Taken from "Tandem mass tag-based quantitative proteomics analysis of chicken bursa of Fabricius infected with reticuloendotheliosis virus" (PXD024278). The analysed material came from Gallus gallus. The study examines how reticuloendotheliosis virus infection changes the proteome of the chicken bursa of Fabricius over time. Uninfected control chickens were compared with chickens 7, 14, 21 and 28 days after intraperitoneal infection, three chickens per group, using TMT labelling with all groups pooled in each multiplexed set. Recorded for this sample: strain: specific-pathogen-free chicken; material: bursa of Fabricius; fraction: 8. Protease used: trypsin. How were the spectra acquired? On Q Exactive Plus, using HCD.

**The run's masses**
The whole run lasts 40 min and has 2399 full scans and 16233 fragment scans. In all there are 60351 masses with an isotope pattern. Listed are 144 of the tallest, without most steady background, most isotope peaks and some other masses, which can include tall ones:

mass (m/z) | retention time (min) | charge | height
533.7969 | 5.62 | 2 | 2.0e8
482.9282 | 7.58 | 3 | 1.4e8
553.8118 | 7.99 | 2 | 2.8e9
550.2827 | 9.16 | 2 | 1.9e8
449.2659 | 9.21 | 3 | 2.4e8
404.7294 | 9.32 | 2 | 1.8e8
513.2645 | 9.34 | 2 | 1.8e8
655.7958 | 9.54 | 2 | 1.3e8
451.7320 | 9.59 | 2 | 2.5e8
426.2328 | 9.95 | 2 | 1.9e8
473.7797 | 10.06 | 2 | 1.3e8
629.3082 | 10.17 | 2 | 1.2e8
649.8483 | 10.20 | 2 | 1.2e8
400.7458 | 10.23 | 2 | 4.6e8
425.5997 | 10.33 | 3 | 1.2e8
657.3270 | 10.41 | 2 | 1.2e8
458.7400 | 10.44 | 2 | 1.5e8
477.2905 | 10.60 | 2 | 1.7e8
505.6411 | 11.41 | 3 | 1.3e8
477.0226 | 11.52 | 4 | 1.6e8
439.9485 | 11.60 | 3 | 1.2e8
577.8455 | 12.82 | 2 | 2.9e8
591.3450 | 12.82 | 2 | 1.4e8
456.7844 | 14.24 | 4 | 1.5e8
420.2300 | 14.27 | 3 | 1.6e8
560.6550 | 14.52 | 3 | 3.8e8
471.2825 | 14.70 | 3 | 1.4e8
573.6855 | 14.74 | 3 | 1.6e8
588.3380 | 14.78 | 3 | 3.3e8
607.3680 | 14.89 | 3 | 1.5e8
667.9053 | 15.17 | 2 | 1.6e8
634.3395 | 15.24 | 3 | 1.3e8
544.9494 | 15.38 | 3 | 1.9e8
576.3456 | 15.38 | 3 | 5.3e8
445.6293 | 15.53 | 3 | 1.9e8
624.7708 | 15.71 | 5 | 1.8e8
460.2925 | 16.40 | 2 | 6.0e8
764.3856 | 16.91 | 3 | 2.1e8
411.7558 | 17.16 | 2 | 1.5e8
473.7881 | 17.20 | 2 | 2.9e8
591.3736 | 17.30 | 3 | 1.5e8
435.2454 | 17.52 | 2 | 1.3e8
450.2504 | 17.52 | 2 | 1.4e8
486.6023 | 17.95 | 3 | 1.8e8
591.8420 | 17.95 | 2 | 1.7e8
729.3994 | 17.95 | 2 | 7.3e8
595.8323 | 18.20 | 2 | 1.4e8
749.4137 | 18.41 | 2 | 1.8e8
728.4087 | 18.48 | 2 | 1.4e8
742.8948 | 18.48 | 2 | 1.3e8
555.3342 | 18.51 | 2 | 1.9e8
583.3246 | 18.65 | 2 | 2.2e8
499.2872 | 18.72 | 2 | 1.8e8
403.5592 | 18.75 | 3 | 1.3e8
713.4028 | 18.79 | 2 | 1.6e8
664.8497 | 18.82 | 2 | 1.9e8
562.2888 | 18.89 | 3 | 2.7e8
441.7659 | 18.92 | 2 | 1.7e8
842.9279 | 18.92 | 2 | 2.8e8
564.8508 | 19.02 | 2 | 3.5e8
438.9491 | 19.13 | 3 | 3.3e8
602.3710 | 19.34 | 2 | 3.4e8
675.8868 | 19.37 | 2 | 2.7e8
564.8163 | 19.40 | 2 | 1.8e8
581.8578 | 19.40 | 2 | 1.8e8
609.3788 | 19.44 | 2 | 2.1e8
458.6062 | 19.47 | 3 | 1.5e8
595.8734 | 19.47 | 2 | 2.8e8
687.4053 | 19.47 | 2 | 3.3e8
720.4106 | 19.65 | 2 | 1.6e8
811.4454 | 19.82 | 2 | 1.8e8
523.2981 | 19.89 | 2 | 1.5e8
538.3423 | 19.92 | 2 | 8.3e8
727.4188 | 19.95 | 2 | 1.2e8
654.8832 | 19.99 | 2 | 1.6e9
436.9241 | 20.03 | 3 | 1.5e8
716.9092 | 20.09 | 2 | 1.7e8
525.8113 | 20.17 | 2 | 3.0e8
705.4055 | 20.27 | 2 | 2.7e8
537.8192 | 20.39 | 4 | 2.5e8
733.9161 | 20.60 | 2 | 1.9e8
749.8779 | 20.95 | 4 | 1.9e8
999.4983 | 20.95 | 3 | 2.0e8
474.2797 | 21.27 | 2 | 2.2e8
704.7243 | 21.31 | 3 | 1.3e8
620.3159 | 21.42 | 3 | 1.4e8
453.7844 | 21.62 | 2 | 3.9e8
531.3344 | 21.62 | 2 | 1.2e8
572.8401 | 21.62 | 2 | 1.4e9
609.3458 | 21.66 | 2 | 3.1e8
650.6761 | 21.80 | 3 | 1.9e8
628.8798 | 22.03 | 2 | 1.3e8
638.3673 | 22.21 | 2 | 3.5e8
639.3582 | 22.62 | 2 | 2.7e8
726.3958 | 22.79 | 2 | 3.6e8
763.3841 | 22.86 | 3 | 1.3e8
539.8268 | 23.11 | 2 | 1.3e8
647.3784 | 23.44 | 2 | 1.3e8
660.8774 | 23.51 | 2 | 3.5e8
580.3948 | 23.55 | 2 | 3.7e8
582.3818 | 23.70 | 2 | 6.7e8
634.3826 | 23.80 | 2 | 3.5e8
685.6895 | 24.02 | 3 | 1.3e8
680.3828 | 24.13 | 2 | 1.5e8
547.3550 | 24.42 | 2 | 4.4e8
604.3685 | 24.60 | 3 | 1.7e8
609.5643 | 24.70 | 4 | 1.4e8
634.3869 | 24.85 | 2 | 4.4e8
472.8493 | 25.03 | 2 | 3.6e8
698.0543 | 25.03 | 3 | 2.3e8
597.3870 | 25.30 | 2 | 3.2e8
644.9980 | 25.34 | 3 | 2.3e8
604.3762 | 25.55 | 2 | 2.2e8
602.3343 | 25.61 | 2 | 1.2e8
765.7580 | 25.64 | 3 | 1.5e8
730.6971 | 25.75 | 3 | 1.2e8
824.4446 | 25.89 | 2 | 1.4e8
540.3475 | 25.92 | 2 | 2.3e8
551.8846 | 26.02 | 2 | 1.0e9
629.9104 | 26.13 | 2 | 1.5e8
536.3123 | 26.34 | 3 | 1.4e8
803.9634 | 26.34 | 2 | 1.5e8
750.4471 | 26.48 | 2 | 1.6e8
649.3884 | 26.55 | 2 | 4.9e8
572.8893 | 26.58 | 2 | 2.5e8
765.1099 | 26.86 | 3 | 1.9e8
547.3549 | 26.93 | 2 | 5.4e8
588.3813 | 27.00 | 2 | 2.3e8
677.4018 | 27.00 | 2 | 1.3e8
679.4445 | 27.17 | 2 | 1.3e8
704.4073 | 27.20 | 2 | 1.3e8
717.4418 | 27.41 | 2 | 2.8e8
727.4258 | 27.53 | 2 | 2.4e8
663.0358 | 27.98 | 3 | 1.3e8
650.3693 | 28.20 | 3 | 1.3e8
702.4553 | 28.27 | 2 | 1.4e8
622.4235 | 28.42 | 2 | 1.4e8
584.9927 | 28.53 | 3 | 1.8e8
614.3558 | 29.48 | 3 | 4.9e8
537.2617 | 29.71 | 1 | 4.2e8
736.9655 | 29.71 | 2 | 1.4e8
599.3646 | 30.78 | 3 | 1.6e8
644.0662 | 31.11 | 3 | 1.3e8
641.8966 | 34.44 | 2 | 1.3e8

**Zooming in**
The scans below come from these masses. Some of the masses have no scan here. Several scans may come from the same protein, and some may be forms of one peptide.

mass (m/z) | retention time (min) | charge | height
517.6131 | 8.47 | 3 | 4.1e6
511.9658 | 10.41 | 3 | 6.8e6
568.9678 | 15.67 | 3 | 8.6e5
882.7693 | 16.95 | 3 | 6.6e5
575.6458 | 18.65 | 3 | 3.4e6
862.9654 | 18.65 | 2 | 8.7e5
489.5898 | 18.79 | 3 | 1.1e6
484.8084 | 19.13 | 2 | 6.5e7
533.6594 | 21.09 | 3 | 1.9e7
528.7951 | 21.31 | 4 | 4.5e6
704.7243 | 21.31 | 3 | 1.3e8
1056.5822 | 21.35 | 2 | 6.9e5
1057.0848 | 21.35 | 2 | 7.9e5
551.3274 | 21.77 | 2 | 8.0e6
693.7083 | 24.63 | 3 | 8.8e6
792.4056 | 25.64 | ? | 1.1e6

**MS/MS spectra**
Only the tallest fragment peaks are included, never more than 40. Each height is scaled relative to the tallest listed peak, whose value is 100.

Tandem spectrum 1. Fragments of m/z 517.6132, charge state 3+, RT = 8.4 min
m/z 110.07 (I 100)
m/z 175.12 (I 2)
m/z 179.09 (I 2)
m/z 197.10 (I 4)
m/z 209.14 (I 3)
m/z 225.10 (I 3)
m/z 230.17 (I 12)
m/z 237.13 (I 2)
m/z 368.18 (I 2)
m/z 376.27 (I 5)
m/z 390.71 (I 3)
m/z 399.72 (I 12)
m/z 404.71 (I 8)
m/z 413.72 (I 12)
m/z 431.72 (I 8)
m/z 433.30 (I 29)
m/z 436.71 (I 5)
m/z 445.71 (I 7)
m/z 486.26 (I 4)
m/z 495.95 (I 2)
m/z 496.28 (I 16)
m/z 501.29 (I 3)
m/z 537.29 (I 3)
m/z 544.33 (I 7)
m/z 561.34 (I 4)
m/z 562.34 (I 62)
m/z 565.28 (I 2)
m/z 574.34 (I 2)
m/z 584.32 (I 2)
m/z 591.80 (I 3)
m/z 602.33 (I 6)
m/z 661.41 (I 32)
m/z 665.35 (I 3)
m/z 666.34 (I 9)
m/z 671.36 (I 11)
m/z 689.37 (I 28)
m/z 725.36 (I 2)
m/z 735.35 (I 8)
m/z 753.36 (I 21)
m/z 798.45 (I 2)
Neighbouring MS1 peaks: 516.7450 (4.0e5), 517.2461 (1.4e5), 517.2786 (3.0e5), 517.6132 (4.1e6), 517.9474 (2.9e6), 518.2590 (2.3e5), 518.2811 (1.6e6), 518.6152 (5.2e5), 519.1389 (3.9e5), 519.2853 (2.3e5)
Rank 1: (tmt)-M(ox)TSTSHVEGK(tmt) [high]
Explained peaks:
m/z 110.07 (I 100) (immonium H)
m/z 175.12 (I 2) (?)
m/z 179.09 (I 2) (?)
m/z 197.10 (I 4) (int. SH-CO)
m/z 209.14 (I 3) (int. HV-CO)
m/z 225.10 (I 3) (int. SH)
m/z 230.17 (I 12) (cleaved tag)
m/z 237.13 (I 2) (int. HV)
m/z 368.18 (I 2) (?)
m/z 376.27 (I 5) (y1)
m/z 390.71 (I 3) (?)
m/z 399.72 (I 12) (?)
m/z 404.71 (I 8) (?)
m/z 413.72 (I 12) (?)
m/z 431.72 (I 8) (?)
m/z 433.30 (I 29) (y2)
m/z 436.71 (I 5) (b6-H2O++)
m/z 445.71 (I 7) (b6++)
m/z 486.26 (I 4) (?)
m/z 495.95 (I 2) (?)
m/z 496.28 (I 16) (parent-CH4SO+++)
m/z 501.29 (I 3) (b3-CH4SO)
m/z 537.29 (I 3) (y8++)
m/z 544.33 (I 7) (y3-H2O)
m/z 561.34 (I 4) (?)
m/z 562.34 (I 62) (y3)
m/z 565.28 (I 2) (b3)
m/z 574.34 (I 2) (?)
m/z 584.32 (I 2) (?)
m/z 591.80 (I 3) (?)
m/z 602.33 (I 6) (b4-CH4SO)
m/z 661.41 (I 32) (y4)
m/z 665.35 (I 3) (?)
m/z 666.34 (I 9) (b4)
m/z 671.36 (I 11) (?)
m/z 689.37 (I 28) (b5-CH4SO)
m/z 725.36 (I 2) (?)
m/z 735.35 (I 8) (b5-H2O)
m/z 753.36 (I 21) (b5)
m/z 798.45 (I 2) (?)

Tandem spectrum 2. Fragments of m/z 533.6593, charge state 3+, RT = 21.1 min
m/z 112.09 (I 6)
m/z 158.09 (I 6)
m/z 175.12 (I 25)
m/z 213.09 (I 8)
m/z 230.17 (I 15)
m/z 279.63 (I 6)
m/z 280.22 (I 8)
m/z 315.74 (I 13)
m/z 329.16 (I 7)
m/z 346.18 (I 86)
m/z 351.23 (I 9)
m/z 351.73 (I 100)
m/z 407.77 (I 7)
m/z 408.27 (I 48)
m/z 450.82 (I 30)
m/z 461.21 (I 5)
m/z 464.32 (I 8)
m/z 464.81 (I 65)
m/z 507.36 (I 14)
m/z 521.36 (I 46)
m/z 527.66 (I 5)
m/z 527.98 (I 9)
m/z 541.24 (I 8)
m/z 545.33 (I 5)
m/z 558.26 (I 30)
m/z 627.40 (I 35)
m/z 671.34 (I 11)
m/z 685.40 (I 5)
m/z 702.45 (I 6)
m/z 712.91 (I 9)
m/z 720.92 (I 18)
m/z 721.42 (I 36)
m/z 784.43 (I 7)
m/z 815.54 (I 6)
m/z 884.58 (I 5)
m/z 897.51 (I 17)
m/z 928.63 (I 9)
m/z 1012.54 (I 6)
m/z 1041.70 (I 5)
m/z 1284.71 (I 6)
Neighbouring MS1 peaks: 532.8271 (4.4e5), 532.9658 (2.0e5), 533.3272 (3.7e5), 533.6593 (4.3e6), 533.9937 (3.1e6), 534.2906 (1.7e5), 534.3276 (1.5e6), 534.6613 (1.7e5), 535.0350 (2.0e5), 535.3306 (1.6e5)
Rank 1: (tmt)-K(tmt)DLLLPDGNR [high]
Explained peaks:
m/z 112.09 (I 6) (immonium R-NH3)
m/z 158.09 (I 6) (y1-NH3)
m/z 175.12 (I 25) (y1)
m/z 213.09 (I 8) (int. PD)
m/z 230.17 (I 15) (cleaved tag)
m/z 279.63 (I 6) (y5++)
m/z 280.22 (I 8) (?)
m/z 315.74 (I 13) (?)
m/z 329.16 (I 7) (y3-NH3)
m/z 346.18 (I 86) (y3)
m/z 351.23 (I 9) (?)
m/z 351.73 (I 100) (b2++)
m/z 407.77 (I 7) (?)
m/z 408.27 (I 48) (b3++)
m/z 450.82 (I 30) (?)
m/z 461.21 (I 5) (y4)
m/z 464.32 (I 8) (?)
m/z 464.81 (I 65) (b4++)
m/z 507.36 (I 14) (?)
m/z 521.36 (I 46) (b5++)
m/z 527.66 (I 5) (parent-H2O+++)
m/z 527.98 (I 9) (parent-NH3+++)
m/z 541.24 (I 8) (y5-NH3)
m/z 545.33 (I 5) (?)
m/z 558.26 (I 30) (y5)
m/z 627.40 (I 35) (b7++)
m/z 671.34 (I 11) (y6)
m/z 685.40 (I 5) (?)
m/z 702.45 (I 6) (b2)
m/z 712.91 (I 9) (?)
m/z 720.92 (I 18) (?)
m/z 721.42 (I 36) (?)
m/z 784.43 (I 7) (y7)
m/z 815.54 (I 6) (b3)
m/z 884.58 (I 5) (?)
m/z 897.51 (I 17) (y8)
m/z 928.63 (I 9) (b4)
m/z 1012.54 (I 6) (y9)
m/z 1041.70 (I 5) (b5)
m/z 1284.71 (I 6) (?)

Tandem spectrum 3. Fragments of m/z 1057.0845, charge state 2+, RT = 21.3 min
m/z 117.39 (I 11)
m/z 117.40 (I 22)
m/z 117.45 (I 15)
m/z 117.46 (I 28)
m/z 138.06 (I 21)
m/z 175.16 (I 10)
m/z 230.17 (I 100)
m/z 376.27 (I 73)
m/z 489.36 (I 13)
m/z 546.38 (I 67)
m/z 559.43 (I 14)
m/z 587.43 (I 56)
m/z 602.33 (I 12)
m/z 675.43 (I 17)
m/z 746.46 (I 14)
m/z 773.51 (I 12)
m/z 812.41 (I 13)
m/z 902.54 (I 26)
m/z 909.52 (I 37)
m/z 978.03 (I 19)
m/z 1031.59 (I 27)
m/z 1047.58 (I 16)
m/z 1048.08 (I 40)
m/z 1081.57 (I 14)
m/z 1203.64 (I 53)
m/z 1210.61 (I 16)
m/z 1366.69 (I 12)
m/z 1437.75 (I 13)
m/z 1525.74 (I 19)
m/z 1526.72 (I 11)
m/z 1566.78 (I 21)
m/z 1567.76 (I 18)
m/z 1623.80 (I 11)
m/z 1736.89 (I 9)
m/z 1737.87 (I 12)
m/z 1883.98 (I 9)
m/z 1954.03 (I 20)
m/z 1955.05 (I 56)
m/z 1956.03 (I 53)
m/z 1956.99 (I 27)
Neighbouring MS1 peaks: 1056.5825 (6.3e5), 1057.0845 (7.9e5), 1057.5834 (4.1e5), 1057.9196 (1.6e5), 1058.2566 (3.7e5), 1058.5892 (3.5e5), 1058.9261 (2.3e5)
Rank 1: (tmt)-K(tmt)WEEGDYAEGLK(tmt) with an M+1 precursor [high]
Explained peaks:
m/z 117.39 (I 11) (?)
m/z 117.40 (I 22) (?)
m/z 117.45 (I 15) (?)
m/z 117.46 (I 28) (?)
m/z 138.06 (I 21) (?)
m/z 175.16 (I 10) (?)
m/z 230.17 (I 100) (cleaved tag)
m/z 376.27 (I 73) (y1)
m/z 489.36 (I 13) (y2)
m/z 546.38 (I 67) (y3)
m/z 559.43 (I 14) (a1)
m/z 587.43 (I 56) (b1)
m/z 602.33 (I 12) (b6++)
m/z 675.43 (I 17) (y4)
m/z 746.46 (I 14) (y5)
m/z 773.51 (I 12) (b2)
m/z 812.41 (I 13) (b10++)
m/z 902.54 (I 26) (b3)
m/z 909.52 (I 37) (y6)
m/z 978.03 (I 19) (?)
m/z 1031.59 (I 27) (b4)
m/z 1047.58 (I 16) (parent-H2O++)
m/z 1048.08 (I 40) (parent-NH3++)
m/z 1081.57 (I 14) (y8)
m/z 1203.64 (I 53) (b6)
m/z 1210.61 (I 16) (y9)
m/z 1366.69 (I 12) (b7)
m/z 1437.75 (I 13) (b8)
m/z 1525.74 (I 19) (y11)
m/z 1526.72 (I 11) (?)
m/z 1566.78 (I 21) (b9)
m/z 1567.76 (I 18) (?)
m/z 1623.80 (I 11) (b10)
m/z 1736.89 (I 9) (b11)
m/z 1737.87 (I 12) (?)
m/z 1883.98 (I 9) (?)
m/z 1954.03 (I 20) (?)
m/z 1955.05 (I 56) (?)
m/z 1956.03 (I 53) (?)
m/z 1956.99 (I 27) (?)

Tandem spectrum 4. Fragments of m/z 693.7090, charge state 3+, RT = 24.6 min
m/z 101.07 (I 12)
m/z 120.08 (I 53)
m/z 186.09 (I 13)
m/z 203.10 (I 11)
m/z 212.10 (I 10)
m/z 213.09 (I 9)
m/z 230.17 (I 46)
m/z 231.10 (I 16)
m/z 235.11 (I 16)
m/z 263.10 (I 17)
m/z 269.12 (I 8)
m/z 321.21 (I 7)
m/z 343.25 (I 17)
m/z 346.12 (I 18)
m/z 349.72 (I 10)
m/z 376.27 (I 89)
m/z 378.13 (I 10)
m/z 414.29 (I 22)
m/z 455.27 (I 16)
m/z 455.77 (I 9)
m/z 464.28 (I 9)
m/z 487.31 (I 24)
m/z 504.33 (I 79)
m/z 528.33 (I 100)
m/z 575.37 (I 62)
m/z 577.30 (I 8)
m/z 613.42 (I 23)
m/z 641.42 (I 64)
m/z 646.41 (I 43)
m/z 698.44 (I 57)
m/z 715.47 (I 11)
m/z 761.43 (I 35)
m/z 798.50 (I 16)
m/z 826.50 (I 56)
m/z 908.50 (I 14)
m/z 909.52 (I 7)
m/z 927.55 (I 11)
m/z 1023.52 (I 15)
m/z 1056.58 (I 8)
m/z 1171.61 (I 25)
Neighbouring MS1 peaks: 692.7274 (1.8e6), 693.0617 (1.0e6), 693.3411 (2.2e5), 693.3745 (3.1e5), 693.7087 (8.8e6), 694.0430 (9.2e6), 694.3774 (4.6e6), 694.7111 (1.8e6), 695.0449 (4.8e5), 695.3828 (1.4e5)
Rank 1: (tmt)-LANIGQTEDFDAAQK(tmt) [high]
Explained peaks:
m/z 101.07 (I 12) (immonium Q)
m/z 120.08 (I 53) (immonium F)
m/z 186.09 (I 13) (int. AN)
m/z 203.10 (I 11) (int. TE-CO)
m/z 212.10 (I 10) (?)
m/z 213.09 (I 9) (int. TE-H2O)
m/z 230.17 (I 46) (cleaved tag)
m/z 231.10 (I 16) (int. TE)
m/z 235.11 (I 16) (int. DF-CO)
m/z 263.10 (I 17) (int. DF)
m/z 269.12 (I 8) (?)
m/z 321.21 (I 7) (?)
m/z 343.25 (I 17) (b1)
m/z 346.12 (I 18) (int. TED)
m/z 349.72 (I 10) (?)
m/z 376.27 (I 89) (y1)
m/z 378.13 (I 10) (int. DFD)
m/z 414.29 (I 22) (b2)
m/z 455.27 (I 16) (?)
m/z 455.77 (I 9) (?)
m/z 464.28 (I 9) (?)
m/z 487.31 (I 24) (y2-NH3)
m/z 504.33 (I 79) (y2)
m/z 528.33 (I 100) (b3)
m/z 575.37 (I 62) (y3)
m/z 577.30 (I 8) (?)
m/z 613.42 (I 23) (a4)
m/z 641.42 (I 64) (b4)
m/z 646.41 (I 43) (y4)
m/z 698.44 (I 57) (b5)
m/z 715.47 (I 11) (?)
m/z 761.43 (I 35) (y5)
m/z 798.50 (I 16) (a6)
m/z 826.50 (I 56) (b6)
m/z 908.50 (I 14) (y6)
m/z 909.52 (I 7) (?)
m/z 927.55 (I 11) (b7)
m/z 1023.52 (I 15) (y7)
m/z 1056.58 (I 8) (b8)
m/z 1171.61 (I 25) (b9)

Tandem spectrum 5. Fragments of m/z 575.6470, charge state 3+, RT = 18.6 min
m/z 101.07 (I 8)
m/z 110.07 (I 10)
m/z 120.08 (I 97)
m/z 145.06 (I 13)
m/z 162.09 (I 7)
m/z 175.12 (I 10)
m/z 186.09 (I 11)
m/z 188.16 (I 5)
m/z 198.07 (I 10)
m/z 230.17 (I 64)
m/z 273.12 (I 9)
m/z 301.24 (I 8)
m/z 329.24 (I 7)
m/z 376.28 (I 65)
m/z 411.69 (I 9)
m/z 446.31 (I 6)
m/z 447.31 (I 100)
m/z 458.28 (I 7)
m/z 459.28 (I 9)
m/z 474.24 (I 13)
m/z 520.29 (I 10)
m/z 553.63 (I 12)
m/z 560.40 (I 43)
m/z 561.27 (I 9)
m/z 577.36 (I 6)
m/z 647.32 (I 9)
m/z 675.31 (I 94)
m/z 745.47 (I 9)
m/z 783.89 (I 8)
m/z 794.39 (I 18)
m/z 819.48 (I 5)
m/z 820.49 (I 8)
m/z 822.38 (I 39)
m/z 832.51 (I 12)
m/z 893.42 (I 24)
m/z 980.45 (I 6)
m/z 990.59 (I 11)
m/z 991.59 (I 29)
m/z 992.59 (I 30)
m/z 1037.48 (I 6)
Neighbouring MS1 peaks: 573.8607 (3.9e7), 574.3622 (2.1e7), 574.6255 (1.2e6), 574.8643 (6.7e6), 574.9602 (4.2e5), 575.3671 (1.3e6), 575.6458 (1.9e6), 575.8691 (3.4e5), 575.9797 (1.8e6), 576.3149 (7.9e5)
Rank 1: (tmt)-EDSNFASGQLAK(tmt) [high]
Explained peaks:
m/z 101.07 (I 8) (immonium Q)
m/z 110.07 (I 10) (?)
m/z 120.08 (I 97) (immonium F)
m/z 145.06 (I 13) (int. SG)
m/z 162.09 (I 7) (?)
m/z 175.12 (I 10) (?)
m/z 186.09 (I 11) (int. GQ)
m/z 188.16 (I 5) (?)
m/z 198.07 (I 10) (?)
m/z 230.17 (I 64) (cleaved tag)
m/z 273.12 (I 9) (int. SGQ)
m/z 301.24 (I 8) (?)
m/z 329.24 (I 7) (?)
m/z 376.28 (I 65) (y1)
m/z 411.69 (I 9) (?)
m/z 446.31 (I 6) (?)
m/z 447.31 (I 100) (y2)
m/z 458.28 (I 7) (?)
m/z 459.28 (I 9) (?)
m/z 474.24 (I 13) (b2)
m/z 520.29 (I 10) (?)
m/z 553.63 (I 12) (?)
m/z 560.40 (I 43) (y3)
m/z 561.27 (I 9) (b3)
m/z 577.36 (I 6) (?)
m/z 647.32 (I 9) (a4)
m/z 675.31 (I 94) (b4)
m/z 745.47 (I 9) (y5)
m/z 783.89 (I 8) (?)
m/z 794.39 (I 18) (a5)
m/z 819.48 (I 5) (?)
m/z 820.49 (I 8) (?)
m/z 822.38 (I 39) (b5)
m/z 832.51 (I 12) (y6)
m/z 893.42 (I 24) (b6)
m/z 980.45 (I 6) (b7)
m/z 990.59 (I 11) (?)
m/z 991.59 (I 29) (?)
m/z 992.59 (I 30) (?)
m/z 1037.48 (I 6) (b8)

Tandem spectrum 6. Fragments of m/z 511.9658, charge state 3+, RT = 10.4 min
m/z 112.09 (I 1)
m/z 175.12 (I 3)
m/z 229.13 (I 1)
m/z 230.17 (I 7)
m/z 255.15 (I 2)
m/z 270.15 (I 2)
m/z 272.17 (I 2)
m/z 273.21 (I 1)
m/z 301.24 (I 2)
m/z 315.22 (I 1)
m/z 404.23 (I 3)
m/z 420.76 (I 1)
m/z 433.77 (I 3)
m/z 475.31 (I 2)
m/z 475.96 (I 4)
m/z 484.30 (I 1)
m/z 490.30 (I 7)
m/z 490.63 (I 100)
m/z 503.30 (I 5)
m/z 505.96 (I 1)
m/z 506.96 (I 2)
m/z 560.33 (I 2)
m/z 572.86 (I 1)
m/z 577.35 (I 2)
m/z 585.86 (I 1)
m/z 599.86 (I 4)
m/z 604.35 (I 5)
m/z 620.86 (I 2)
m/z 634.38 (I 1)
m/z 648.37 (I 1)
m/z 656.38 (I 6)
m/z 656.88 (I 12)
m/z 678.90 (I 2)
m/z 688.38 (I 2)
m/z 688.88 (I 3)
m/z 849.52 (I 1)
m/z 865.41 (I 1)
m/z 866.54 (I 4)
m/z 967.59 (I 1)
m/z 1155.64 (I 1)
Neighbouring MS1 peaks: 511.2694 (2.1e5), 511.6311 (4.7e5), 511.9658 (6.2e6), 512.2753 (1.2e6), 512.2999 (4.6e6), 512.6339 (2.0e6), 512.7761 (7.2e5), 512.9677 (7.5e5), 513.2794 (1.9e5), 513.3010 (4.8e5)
Rank 1: (tmt)-SSVTPGM(ox)K(tmt)PR [fairly high]
Explained peaks:
m/z 112.09 (I 1) (immonium R-NH3)
m/z 175.12 (I 3) (y1)
m/z 229.13 (I 1) (?)
m/z 230.17 (I 7) (cleaved tag)
m/z 255.15 (I 2) (y2-NH3)
m/z 270.15 (I 2) (?)
m/z 272.17 (I 2) (y2)
m/z 273.21 (I 1) (?)
m/z 301.24 (I 2) (?)
m/z 315.22 (I 1) (y3++)
m/z 404.23 (I 3) (b2)
m/z 420.76 (I 1) (?)
m/z 433.77 (I 3) (?)
m/z 475.31 (I 2) (a3)
m/z 475.96 (I 4) (?)
m/z 484.30 (I 1) (?)
m/z 490.30 (I 7) (?)
m/z 490.63 (I 100) (parent-CH4SO+++)
m/z 503.30 (I 5) (b3)
m/z 505.96 (I 1) (parent-H2O+++)
m/z 506.96 (I 2) (?)
m/z 560.33 (I 2) (?)
m/z 572.86 (I 1) (?)
m/z 577.35 (I 2) (?)
m/z 585.86 (I 1) (?)
m/z 599.86 (I 4) (?)
m/z 604.35 (I 5) (b4)
m/z 620.86 (I 2) (?)
m/z 634.38 (I 1) (?)
m/z 648.37 (I 1) (?)
m/z 656.38 (I 6) (?)
m/z 656.88 (I 12) (?)
m/z 678.90 (I 2) (?)
m/z 688.38 (I 2) (?)
m/z 688.88 (I 3) (?)
m/z 849.52 (I 1) (?)
m/z 865.41 (I 1) (?)
m/z 866.54 (I 4) (y6-CH4SO)
m/z 967.59 (I 1) (y7-CH4SO)
m/z 1155.64 (I 1) (?)

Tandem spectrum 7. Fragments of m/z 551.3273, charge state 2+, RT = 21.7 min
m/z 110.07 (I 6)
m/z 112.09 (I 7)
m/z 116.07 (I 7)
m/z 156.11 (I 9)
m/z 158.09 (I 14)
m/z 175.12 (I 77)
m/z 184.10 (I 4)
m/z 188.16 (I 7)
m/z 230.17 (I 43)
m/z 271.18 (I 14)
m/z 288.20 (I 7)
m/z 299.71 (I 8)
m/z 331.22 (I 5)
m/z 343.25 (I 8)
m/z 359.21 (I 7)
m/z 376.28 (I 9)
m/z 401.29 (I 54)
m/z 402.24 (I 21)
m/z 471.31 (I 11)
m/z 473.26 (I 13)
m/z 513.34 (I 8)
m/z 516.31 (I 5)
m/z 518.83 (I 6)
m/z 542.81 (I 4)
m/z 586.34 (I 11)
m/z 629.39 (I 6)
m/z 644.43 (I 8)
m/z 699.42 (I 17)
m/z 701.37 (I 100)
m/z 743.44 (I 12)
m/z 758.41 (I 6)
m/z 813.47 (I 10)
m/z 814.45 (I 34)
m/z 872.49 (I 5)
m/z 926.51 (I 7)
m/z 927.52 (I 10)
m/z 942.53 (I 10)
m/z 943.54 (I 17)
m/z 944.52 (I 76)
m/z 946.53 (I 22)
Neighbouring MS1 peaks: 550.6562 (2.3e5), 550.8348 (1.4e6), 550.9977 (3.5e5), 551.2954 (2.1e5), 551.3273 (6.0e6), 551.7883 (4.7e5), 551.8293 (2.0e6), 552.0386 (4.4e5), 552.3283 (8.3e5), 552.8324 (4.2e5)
Rank 1: (tmt)-ENLDILR [high]
Explained peaks:
m/z 110.07 (I 6) (?)
m/z 112.09 (I 7) (immonium R-NH3)
m/z 116.07 (I 7) (?)
m/z 156.11 (I 9) (?)
m/z 158.09 (I 14) (y1-NH3)
m/z 175.12 (I 77) (y1)
m/z 184.10 (I 4) (?)
m/z 188.16 (I 7) (?)
m/z 230.17 (I 43) (cleaved tag)
m/z 271.18 (I 14) (y2-NH3)
m/z 288.20 (I 7) (y2)
m/z 299.71 (I 8) (?)
m/z 331.22 (I 5) (a1)
m/z 343.25 (I 8) (?)
m/z 359.21 (I 7) (b1)
m/z 376.28 (I 9) (?)
m/z 401.29 (I 54) (y3)
m/z 402.24 (I 21) (?)
m/z 471.31 (I 11) (?)
m/z 473.26 (I 13) (b2)
m/z 513.34 (I 8) (?)
m/z 516.31 (I 5) (?)
m/z 518.83 (I 6) (?)
m/z 542.81 (I 4) (parent-NH3++)
m/z 586.34 (I 11) (b3)
m/z 629.39 (I 6) (?)
m/z 644.43 (I 8) (?)
m/z 699.42 (I 17) (?)
m/z 701.37 (I 100) (b4)
m/z 743.44 (I 12) (y6)
m/z 758.41 (I 6) (?)
m/z 813.47 (I 10) (?)
m/z 814.45 (I 34) (b5)
m/z 872.49 (I 5) (?)
m/z 926.51 (I 7) (?)
m/z 927.52 (I 10) (?)
m/z 942.53 (I 10) (?)
m/z 943.54 (I 17) (?)
m/z 944.52 (I 76) (?)
m/z 946.53 (I 22) (?)

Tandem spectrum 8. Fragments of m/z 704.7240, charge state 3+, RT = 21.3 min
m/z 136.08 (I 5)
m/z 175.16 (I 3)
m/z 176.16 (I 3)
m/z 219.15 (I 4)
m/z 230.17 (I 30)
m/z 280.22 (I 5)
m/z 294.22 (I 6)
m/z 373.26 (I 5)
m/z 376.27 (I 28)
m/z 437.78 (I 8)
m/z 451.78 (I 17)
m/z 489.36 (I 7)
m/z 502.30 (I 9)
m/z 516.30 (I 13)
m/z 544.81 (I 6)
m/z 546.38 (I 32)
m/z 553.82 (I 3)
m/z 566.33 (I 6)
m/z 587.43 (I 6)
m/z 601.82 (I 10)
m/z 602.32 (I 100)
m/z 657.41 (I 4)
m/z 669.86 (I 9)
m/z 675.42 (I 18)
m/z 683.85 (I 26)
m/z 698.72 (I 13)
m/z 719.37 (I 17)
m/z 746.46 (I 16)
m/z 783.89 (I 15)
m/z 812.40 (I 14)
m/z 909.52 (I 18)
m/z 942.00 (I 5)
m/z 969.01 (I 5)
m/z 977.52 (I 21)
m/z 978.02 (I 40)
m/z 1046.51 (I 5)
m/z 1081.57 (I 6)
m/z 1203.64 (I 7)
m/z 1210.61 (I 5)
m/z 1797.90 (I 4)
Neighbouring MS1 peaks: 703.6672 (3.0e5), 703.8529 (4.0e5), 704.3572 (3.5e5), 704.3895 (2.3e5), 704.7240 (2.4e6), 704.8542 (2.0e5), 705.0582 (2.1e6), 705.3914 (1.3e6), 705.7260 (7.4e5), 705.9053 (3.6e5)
Rank 1: (tmt)-K(tmt)WEEGDYAEGLK(tmt) [high]
Explained peaks:
m/z 136.08 (I 5) (immonium Y)
m/z 175.16 (I 3) (?)
m/z 176.16 (I 3) (?)
m/z 219.15 (I 4) (?)
m/z 230.17 (I 30) (cleaved tag)
m/z 280.22 (I 5) (?)
m/z 294.22 (I 6) (b1++)
m/z 373.26 (I 5) (?)
m/z 376.27 (I 28) (y1)
m/z 437.78 (I 8) (?)
m/z 451.78 (I 17) (b3++)
m/z 489.36 (I 7) (y2)
m/z 502.30 (I 9) (?)
m/z 516.30 (I 13) (b4++)
m/z 544.81 (I 6) (b5++)
m/z 546.38 (I 32) (y3)
m/z 553.82 (I 3) (?)
m/z 566.33 (I 6) (?)
m/z 587.43 (I 6) (b1)
m/z 601.82 (I 10) (?)
m/z 602.32 (I 100) (b6++)
m/z 657.41 (I 4) (y4-H2O)
m/z 669.86 (I 9) (?)
m/z 675.42 (I 18) (y4)
m/z 683.85 (I 26) (b7++)
m/z 698.72 (I 13) (parent-H2O+++)
m/z 719.37 (I 17) (b8++)
m/z 746.46 (I 16) (y5)
m/z 783.89 (I 15) (b9++)
m/z 812.40 (I 14) (b10++)
m/z 909.52 (I 18) (y6)
m/z 942.00 (I 5) (?)
m/z 969.01 (I 5) (?)
m/z 977.52 (I 21) (?)
m/z 978.02 (I 40) (?)
m/z 1046.51 (I 5) (?)
m/z 1081.57 (I 6) (y8)
m/z 1203.64 (I 7) (b6)
m/z 1210.61 (I 5) (y9)
m/z 1797.90 (I 4) (?)

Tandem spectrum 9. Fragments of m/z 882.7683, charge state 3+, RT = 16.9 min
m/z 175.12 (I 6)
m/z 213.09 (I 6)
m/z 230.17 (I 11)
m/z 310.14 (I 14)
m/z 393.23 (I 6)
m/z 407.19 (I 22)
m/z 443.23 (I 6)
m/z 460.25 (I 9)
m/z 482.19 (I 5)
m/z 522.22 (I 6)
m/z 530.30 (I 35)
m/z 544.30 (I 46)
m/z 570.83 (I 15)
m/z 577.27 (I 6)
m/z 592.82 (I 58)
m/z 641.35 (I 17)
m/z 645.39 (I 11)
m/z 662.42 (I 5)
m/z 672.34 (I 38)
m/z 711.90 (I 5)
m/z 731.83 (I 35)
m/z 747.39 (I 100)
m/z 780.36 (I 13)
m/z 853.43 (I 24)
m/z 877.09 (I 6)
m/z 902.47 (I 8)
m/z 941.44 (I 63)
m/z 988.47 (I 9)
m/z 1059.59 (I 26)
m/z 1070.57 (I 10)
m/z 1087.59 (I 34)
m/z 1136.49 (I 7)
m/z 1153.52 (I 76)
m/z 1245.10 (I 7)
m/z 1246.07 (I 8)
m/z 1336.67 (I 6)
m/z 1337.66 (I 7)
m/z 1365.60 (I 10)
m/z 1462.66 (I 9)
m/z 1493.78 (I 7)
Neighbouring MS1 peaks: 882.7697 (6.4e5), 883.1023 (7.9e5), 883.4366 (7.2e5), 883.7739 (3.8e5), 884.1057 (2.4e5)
Rank 1: (tmt)-YLRPC(cam)PAPPPDPDGPDTQGPNR [high]
Explained peaks:
m/z 175.12 (I 6) (y1)
m/z 213.09 (I 6) (int. PD)
m/z 230.17 (I 11) (cleaved tag)
m/z 310.14 (I 14) (int. PPD)
m/z 393.23 (I 6) (b1)
m/z 407.19 (I 22) (int. PPPD)
m/z 443.23 (I 6) (y4)
m/z 460.25 (I 9) (b5++)
m/z 482.19 (I 5) (int. PDPDG)
m/z 522.22 (I 6) (int. PPDPD)
m/z 530.30 (I 35) (?)
m/z 544.30 (I 46) (b7++)
m/z 570.83 (I 15) (?)
m/z 577.27 (I 6) (y11++)
m/z 592.82 (I 58) (b8++)
m/z 641.35 (I 17) (b9++)
m/z 645.39 (I 11) (b3-NH3)
m/z 662.42 (I 5) (b3)
m/z 672.34 (I 38) (y6)
m/z 711.90 (I 5) (?)
m/z 731.83 (I 35) (y14++)
m/z 747.39 (I 100) (b11++)
m/z 780.36 (I 13) (y15++)
m/z 853.43 (I 24) (b13++)
m/z 877.09 (I 6) (parent-NH3+++)
m/z 902.47 (I 8) (b5-NH3)
m/z 941.44 (I 63) (y9)
m/z 988.47 (I 9) (?)
m/z 1059.59 (I 26) (a7)
m/z 1070.57 (I 10) (b7-NH3)
m/z 1087.59 (I 34) (b7)
m/z 1136.49 (I 7) (y11-NH3)
m/z 1153.52 (I 76) (y11)
m/z 1245.10 (I 7) (?)
m/z 1246.07 (I 8) (?)
m/z 1336.67 (I 6) (?)
m/z 1337.66 (I 7) (?)
m/z 1365.60 (I 10) (y13)
m/z 1462.66 (I 9) (y14)
m/z 1493.78 (I 7) (b11)

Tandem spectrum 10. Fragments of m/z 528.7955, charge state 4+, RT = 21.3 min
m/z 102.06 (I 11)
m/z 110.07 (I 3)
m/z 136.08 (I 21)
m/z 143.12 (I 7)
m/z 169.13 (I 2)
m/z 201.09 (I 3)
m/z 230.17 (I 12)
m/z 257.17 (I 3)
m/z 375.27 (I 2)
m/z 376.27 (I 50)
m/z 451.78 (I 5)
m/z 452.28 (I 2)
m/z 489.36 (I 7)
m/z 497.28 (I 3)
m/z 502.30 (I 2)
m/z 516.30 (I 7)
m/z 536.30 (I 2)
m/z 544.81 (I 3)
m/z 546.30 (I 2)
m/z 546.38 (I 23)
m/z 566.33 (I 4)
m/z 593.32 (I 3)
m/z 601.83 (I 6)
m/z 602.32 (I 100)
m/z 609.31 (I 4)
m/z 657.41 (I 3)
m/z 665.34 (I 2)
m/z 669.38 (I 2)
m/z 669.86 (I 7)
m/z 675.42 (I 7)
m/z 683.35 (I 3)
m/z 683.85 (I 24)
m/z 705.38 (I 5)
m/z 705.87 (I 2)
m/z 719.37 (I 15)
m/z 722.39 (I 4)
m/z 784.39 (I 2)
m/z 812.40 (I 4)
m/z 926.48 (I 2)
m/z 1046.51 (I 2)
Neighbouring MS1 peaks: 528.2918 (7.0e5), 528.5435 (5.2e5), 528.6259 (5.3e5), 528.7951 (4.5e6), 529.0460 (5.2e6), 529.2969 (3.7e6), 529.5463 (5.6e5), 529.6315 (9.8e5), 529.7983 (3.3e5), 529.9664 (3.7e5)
The same neutral mass as scan 8, at another charge and at about the same time. Recurring here: that scan's b5++, b6++, b7++, b8++, y1, y2, y3 and y4.
Rank 1: (tmt)-K(tmt)WEEGDYAEGLK(tmt) [high]
Explained peaks:
m/z 102.06 (I 11) (immonium E)
m/z 110.07 (I 3) (?)
m/z 136.08 (I 21) (immonium Y)
m/z 143.12 (I 7) (?)
m/z 169.13 (I 2) (?)
m/z 201.09 (I 3) (int. AE)
m/z 230.17 (I 12) (cleaved tag)
m/z 257.17 (I 3) (?)
m/z 375.27 (I 2) (?)
m/z 376.27 (I 50) (y1)
m/z 451.78 (I 5) (b3++)
m/z 452.28 (I 2) (?)
m/z 489.36 (I 7) (y2)
m/z 497.28 (I 3) (?)
m/z 502.30 (I 2) (?)
m/z 516.30 (I 7) (b4++)
m/z 536.30 (I 2) (?)
m/z 544.81 (I 3) (b5++)
m/z 546.30 (I 2) (?)
m/z 546.38 (I 23) (y3)
m/z 566.33 (I 4) (?)
m/z 593.32 (I 3) (b6-H2O++)
m/z 601.83 (I 6) (?)
m/z 602.32 (I 100) (b6++)
m/z 609.31 (I 4) (?)
m/z 657.41 (I 3) (y4-H2O)
m/z 665.34 (I 2) (?)
m/z 669.38 (I 2) (?)
m/z 669.86 (I 7) (?)
m/z 675.42 (I 7) (y4)
m/z 683.35 (I 3) (?)
m/z 683.85 (I 24) (b7++)
m/z 705.38 (I 5) (?)
m/z 705.87 (I 2) (?)
m/z 719.37 (I 15) (b8++)
m/z 722.39 (I 4) (?)
m/z 784.39 (I 2) (?)
m/z 812.40 (I 4) (?)
m/z 926.48 (I 2) (?)
m/z 1046.51 (I 2) (?)

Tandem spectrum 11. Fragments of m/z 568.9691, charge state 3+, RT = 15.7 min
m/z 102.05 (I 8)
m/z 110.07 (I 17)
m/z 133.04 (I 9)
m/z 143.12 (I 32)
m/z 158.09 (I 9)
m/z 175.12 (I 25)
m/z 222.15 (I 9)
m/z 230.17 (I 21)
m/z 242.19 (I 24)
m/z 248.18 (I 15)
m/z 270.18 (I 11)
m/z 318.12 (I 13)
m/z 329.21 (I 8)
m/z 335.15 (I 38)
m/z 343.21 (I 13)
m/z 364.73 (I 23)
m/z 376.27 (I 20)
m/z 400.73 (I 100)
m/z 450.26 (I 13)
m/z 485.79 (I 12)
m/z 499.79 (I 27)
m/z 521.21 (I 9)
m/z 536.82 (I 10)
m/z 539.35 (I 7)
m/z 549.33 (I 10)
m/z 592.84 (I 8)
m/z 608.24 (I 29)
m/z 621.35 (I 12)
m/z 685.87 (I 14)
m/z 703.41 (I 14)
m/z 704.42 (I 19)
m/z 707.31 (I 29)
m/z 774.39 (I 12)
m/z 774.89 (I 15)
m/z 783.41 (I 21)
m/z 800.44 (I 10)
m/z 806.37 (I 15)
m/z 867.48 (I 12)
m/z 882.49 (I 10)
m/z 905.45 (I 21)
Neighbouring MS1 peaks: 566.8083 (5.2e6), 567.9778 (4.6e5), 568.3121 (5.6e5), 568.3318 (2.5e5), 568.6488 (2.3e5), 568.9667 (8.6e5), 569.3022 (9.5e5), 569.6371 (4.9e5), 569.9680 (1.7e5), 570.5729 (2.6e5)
Rank 1: (tmt)-GRIEDVVVSGEC(cam)R [high]
Explained peaks:
m/z 102.05 (I 8) (immonium E)
m/z 110.07 (I 17) (?)
m/z 133.04 (I 9) (immonium C(cam))
m/z 143.12 (I 32) (?)
m/z 158.09 (I 9) (y1-NH3)
m/z 175.12 (I 25) (y1)
m/z 222.15 (I 9) (b2++)
m/z 230.17 (I 21) (cleaved tag)
m/z 242.19 (I 24) (?)
m/z 248.18 (I 15) (?)
m/z 270.18 (I 11) (b3-NH3++)
m/z 318.12 (I 13) (y2-NH3)
m/z 329.21 (I 8) (?)
m/z 335.15 (I 38) (y2)
m/z 343.21 (I 13) (b4++)
m/z 364.73 (I 23) (?)
m/z 376.27 (I 20) (?)
m/z 400.73 (I 100) (b5++)
m/z 450.26 (I 13) (b6++)
m/z 485.79 (I 12) (?)
m/z 499.79 (I 27) (b7++)
m/z 521.21 (I 9) (y4)
m/z 536.82 (I 10) (?)
m/z 539.35 (I 7) (b3-NH3)
m/z 549.33 (I 10) (b8++)
m/z 592.84 (I 8) (b9++)
m/z 608.24 (I 29) (y5)
m/z 621.35 (I 12) (b10++)
m/z 685.87 (I 14) (b11++)
m/z 703.41 (I 14) (?)
m/z 704.42 (I 19) (?)
m/z 707.31 (I 29) (y6)
m/z 774.39 (I 12) (?)
m/z 774.89 (I 15) (?)
m/z 783.41 (I 21) (b5-NH3)
m/z 800.44 (I 10) (b5)
m/z 806.37 (I 15) (y7)
m/z 867.48 (I 12) (?)
m/z 882.49 (I 10) (?)
m/z 905.45 (I 21) (y8)

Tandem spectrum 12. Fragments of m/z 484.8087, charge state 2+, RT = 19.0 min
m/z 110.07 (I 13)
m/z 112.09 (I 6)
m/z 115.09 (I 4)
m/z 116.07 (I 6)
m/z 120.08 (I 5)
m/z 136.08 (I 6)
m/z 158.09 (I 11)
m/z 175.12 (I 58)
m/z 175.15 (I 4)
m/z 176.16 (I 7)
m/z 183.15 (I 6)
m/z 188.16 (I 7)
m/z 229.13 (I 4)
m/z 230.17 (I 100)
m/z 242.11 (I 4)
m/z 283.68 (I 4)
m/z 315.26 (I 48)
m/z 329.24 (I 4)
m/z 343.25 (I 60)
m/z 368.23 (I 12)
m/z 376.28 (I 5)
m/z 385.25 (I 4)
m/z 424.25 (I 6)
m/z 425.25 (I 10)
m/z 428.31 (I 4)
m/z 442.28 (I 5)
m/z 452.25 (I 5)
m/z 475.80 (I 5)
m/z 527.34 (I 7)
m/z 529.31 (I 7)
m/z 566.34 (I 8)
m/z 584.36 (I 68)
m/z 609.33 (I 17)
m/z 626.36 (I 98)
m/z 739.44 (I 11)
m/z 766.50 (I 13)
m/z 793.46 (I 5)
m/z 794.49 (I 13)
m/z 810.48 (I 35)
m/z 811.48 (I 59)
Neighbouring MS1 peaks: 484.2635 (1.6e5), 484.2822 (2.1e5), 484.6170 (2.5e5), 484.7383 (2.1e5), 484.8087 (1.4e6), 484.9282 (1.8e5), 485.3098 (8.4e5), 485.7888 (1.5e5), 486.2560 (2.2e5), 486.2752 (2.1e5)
Rank 1: (tmt)-LPSGPLR [medium]
Explained peaks:
m/z 110.07 (I 13) (?)
m/z 112.09 (I 6) (immonium R-NH3)
m/z 115.09 (I 4) (?)
m/z 116.07 (I 6) (?)
m/z 120.08 (I 5) (?)
m/z 136.08 (I 6) (?)
m/z 158.09 (I 11) (y1-NH3)
m/z 175.12 (I 58) (y1)
m/z 175.15 (I 4) (?)
m/z 176.16 (I 7) (?)
m/z 183.15 (I 6) (?)
m/z 188.16 (I 7) (?)
m/z 229.13 (I 4) (?)
m/z 230.17 (I 100) (cleaved tag)
m/z 242.11 (I 4) (int. PSG)
m/z 283.68 (I 4) (?)
m/z 315.26 (I 48) (a1)
m/z 329.24 (I 4) (?)
m/z 343.25 (I 60) (b1)
m/z 368.23 (I 12) (y3-NH3)
m/z 376.28 (I 5) (?)
m/z 385.25 (I 4) (y3)
m/z 424.25 (I 6) (?)
m/z 425.25 (I 10) (y4-NH3)
m/z 428.31 (I 4) (?)
m/z 442.28 (I 5) (y4)
m/z 452.25 (I 5) (int. PSGPL)
m/z 475.80 (I 5) (parent-H2O++)
m/z 527.34 (I 7) (b3)
m/z 529.31 (I 7) (y5)
m/z 566.34 (I 8) (?)
m/z 584.36 (I 68) (b4)
m/z 609.33 (I 17) (y6-NH3)
m/z 626.36 (I 98) (y6)
m/z 739.44 (I 11) (?)
m/z 766.50 (I 13) (a6)
m/z 793.46 (I 5) (?)
m/z 794.49 (I 13) (b6)
m/z 810.48 (I 35) (?)
m/z 811.48 (I 59) (?)

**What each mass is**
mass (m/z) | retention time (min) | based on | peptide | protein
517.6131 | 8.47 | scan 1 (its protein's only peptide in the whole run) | (tmt)-M(ox)TSTSHVEGK(tmt) | DHFR (rests on one peptide)
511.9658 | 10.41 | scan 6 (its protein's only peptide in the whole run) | (tmt)-SSVTPGM(ox)K(tmt)PR | HMGA1 (rests on one peptide)
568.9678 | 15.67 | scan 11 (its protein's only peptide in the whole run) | (tmt)-GRIEDVVVSGEC(cam)R | GNPNAT1 (rests on one peptide)
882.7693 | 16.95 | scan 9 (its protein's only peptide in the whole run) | (tmt)-YLRPC(cam)PAPPPDPDGPDTQGPNR | Histone-lysine N-methyltransferase SETD1A (A0A8V0X702) (rests on one peptide)
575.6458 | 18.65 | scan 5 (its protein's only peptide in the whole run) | (tmt)-EDSNFASGQLAK(tmt) | DIS3L2 (rests on one peptide)
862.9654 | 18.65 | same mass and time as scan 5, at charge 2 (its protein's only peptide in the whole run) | (tmt)-EDSNFASGQLAK(tmt) | DIS3L2 (rests on one peptide)
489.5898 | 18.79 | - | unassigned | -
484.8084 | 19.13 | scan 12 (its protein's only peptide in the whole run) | (tmt)-LPSGPLR (uncertain) | DNASE2B, if the peptide is right (rests on one peptide)
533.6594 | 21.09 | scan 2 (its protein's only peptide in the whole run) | (tmt)-K(tmt)DLLLPDGNR | RBM10 (rests on one peptide)
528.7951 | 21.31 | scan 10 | (tmt)-K(tmt)WEEGDYAEGLK(tmt) | B-FIV
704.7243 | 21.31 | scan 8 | (tmt)-K(tmt)WEEGDYAEGLK(tmt) | B-FIV
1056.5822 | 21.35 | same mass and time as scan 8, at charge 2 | (tmt)-K(tmt)WEEGDYAEGLK(tmt) | B-FIV
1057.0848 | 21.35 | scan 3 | (tmt)-K(tmt)WEEGDYAEGLK(tmt) with an M+1 precursor | B-FIV
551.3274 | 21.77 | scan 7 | (tmt)-ENLDILR | B-FIV
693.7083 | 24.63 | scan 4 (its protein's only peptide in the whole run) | (tmt)-LANIGQTEDFDAAQK(tmt) | ASS1 (rests on one peptide)
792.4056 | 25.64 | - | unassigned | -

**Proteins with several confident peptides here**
- Scans 3, 7, 8 and 10: 2 peptides of MHC class I glycoprotein (B-FIV, O46788). These scans cover residues 96-102 and 164-175 of its 355 residues.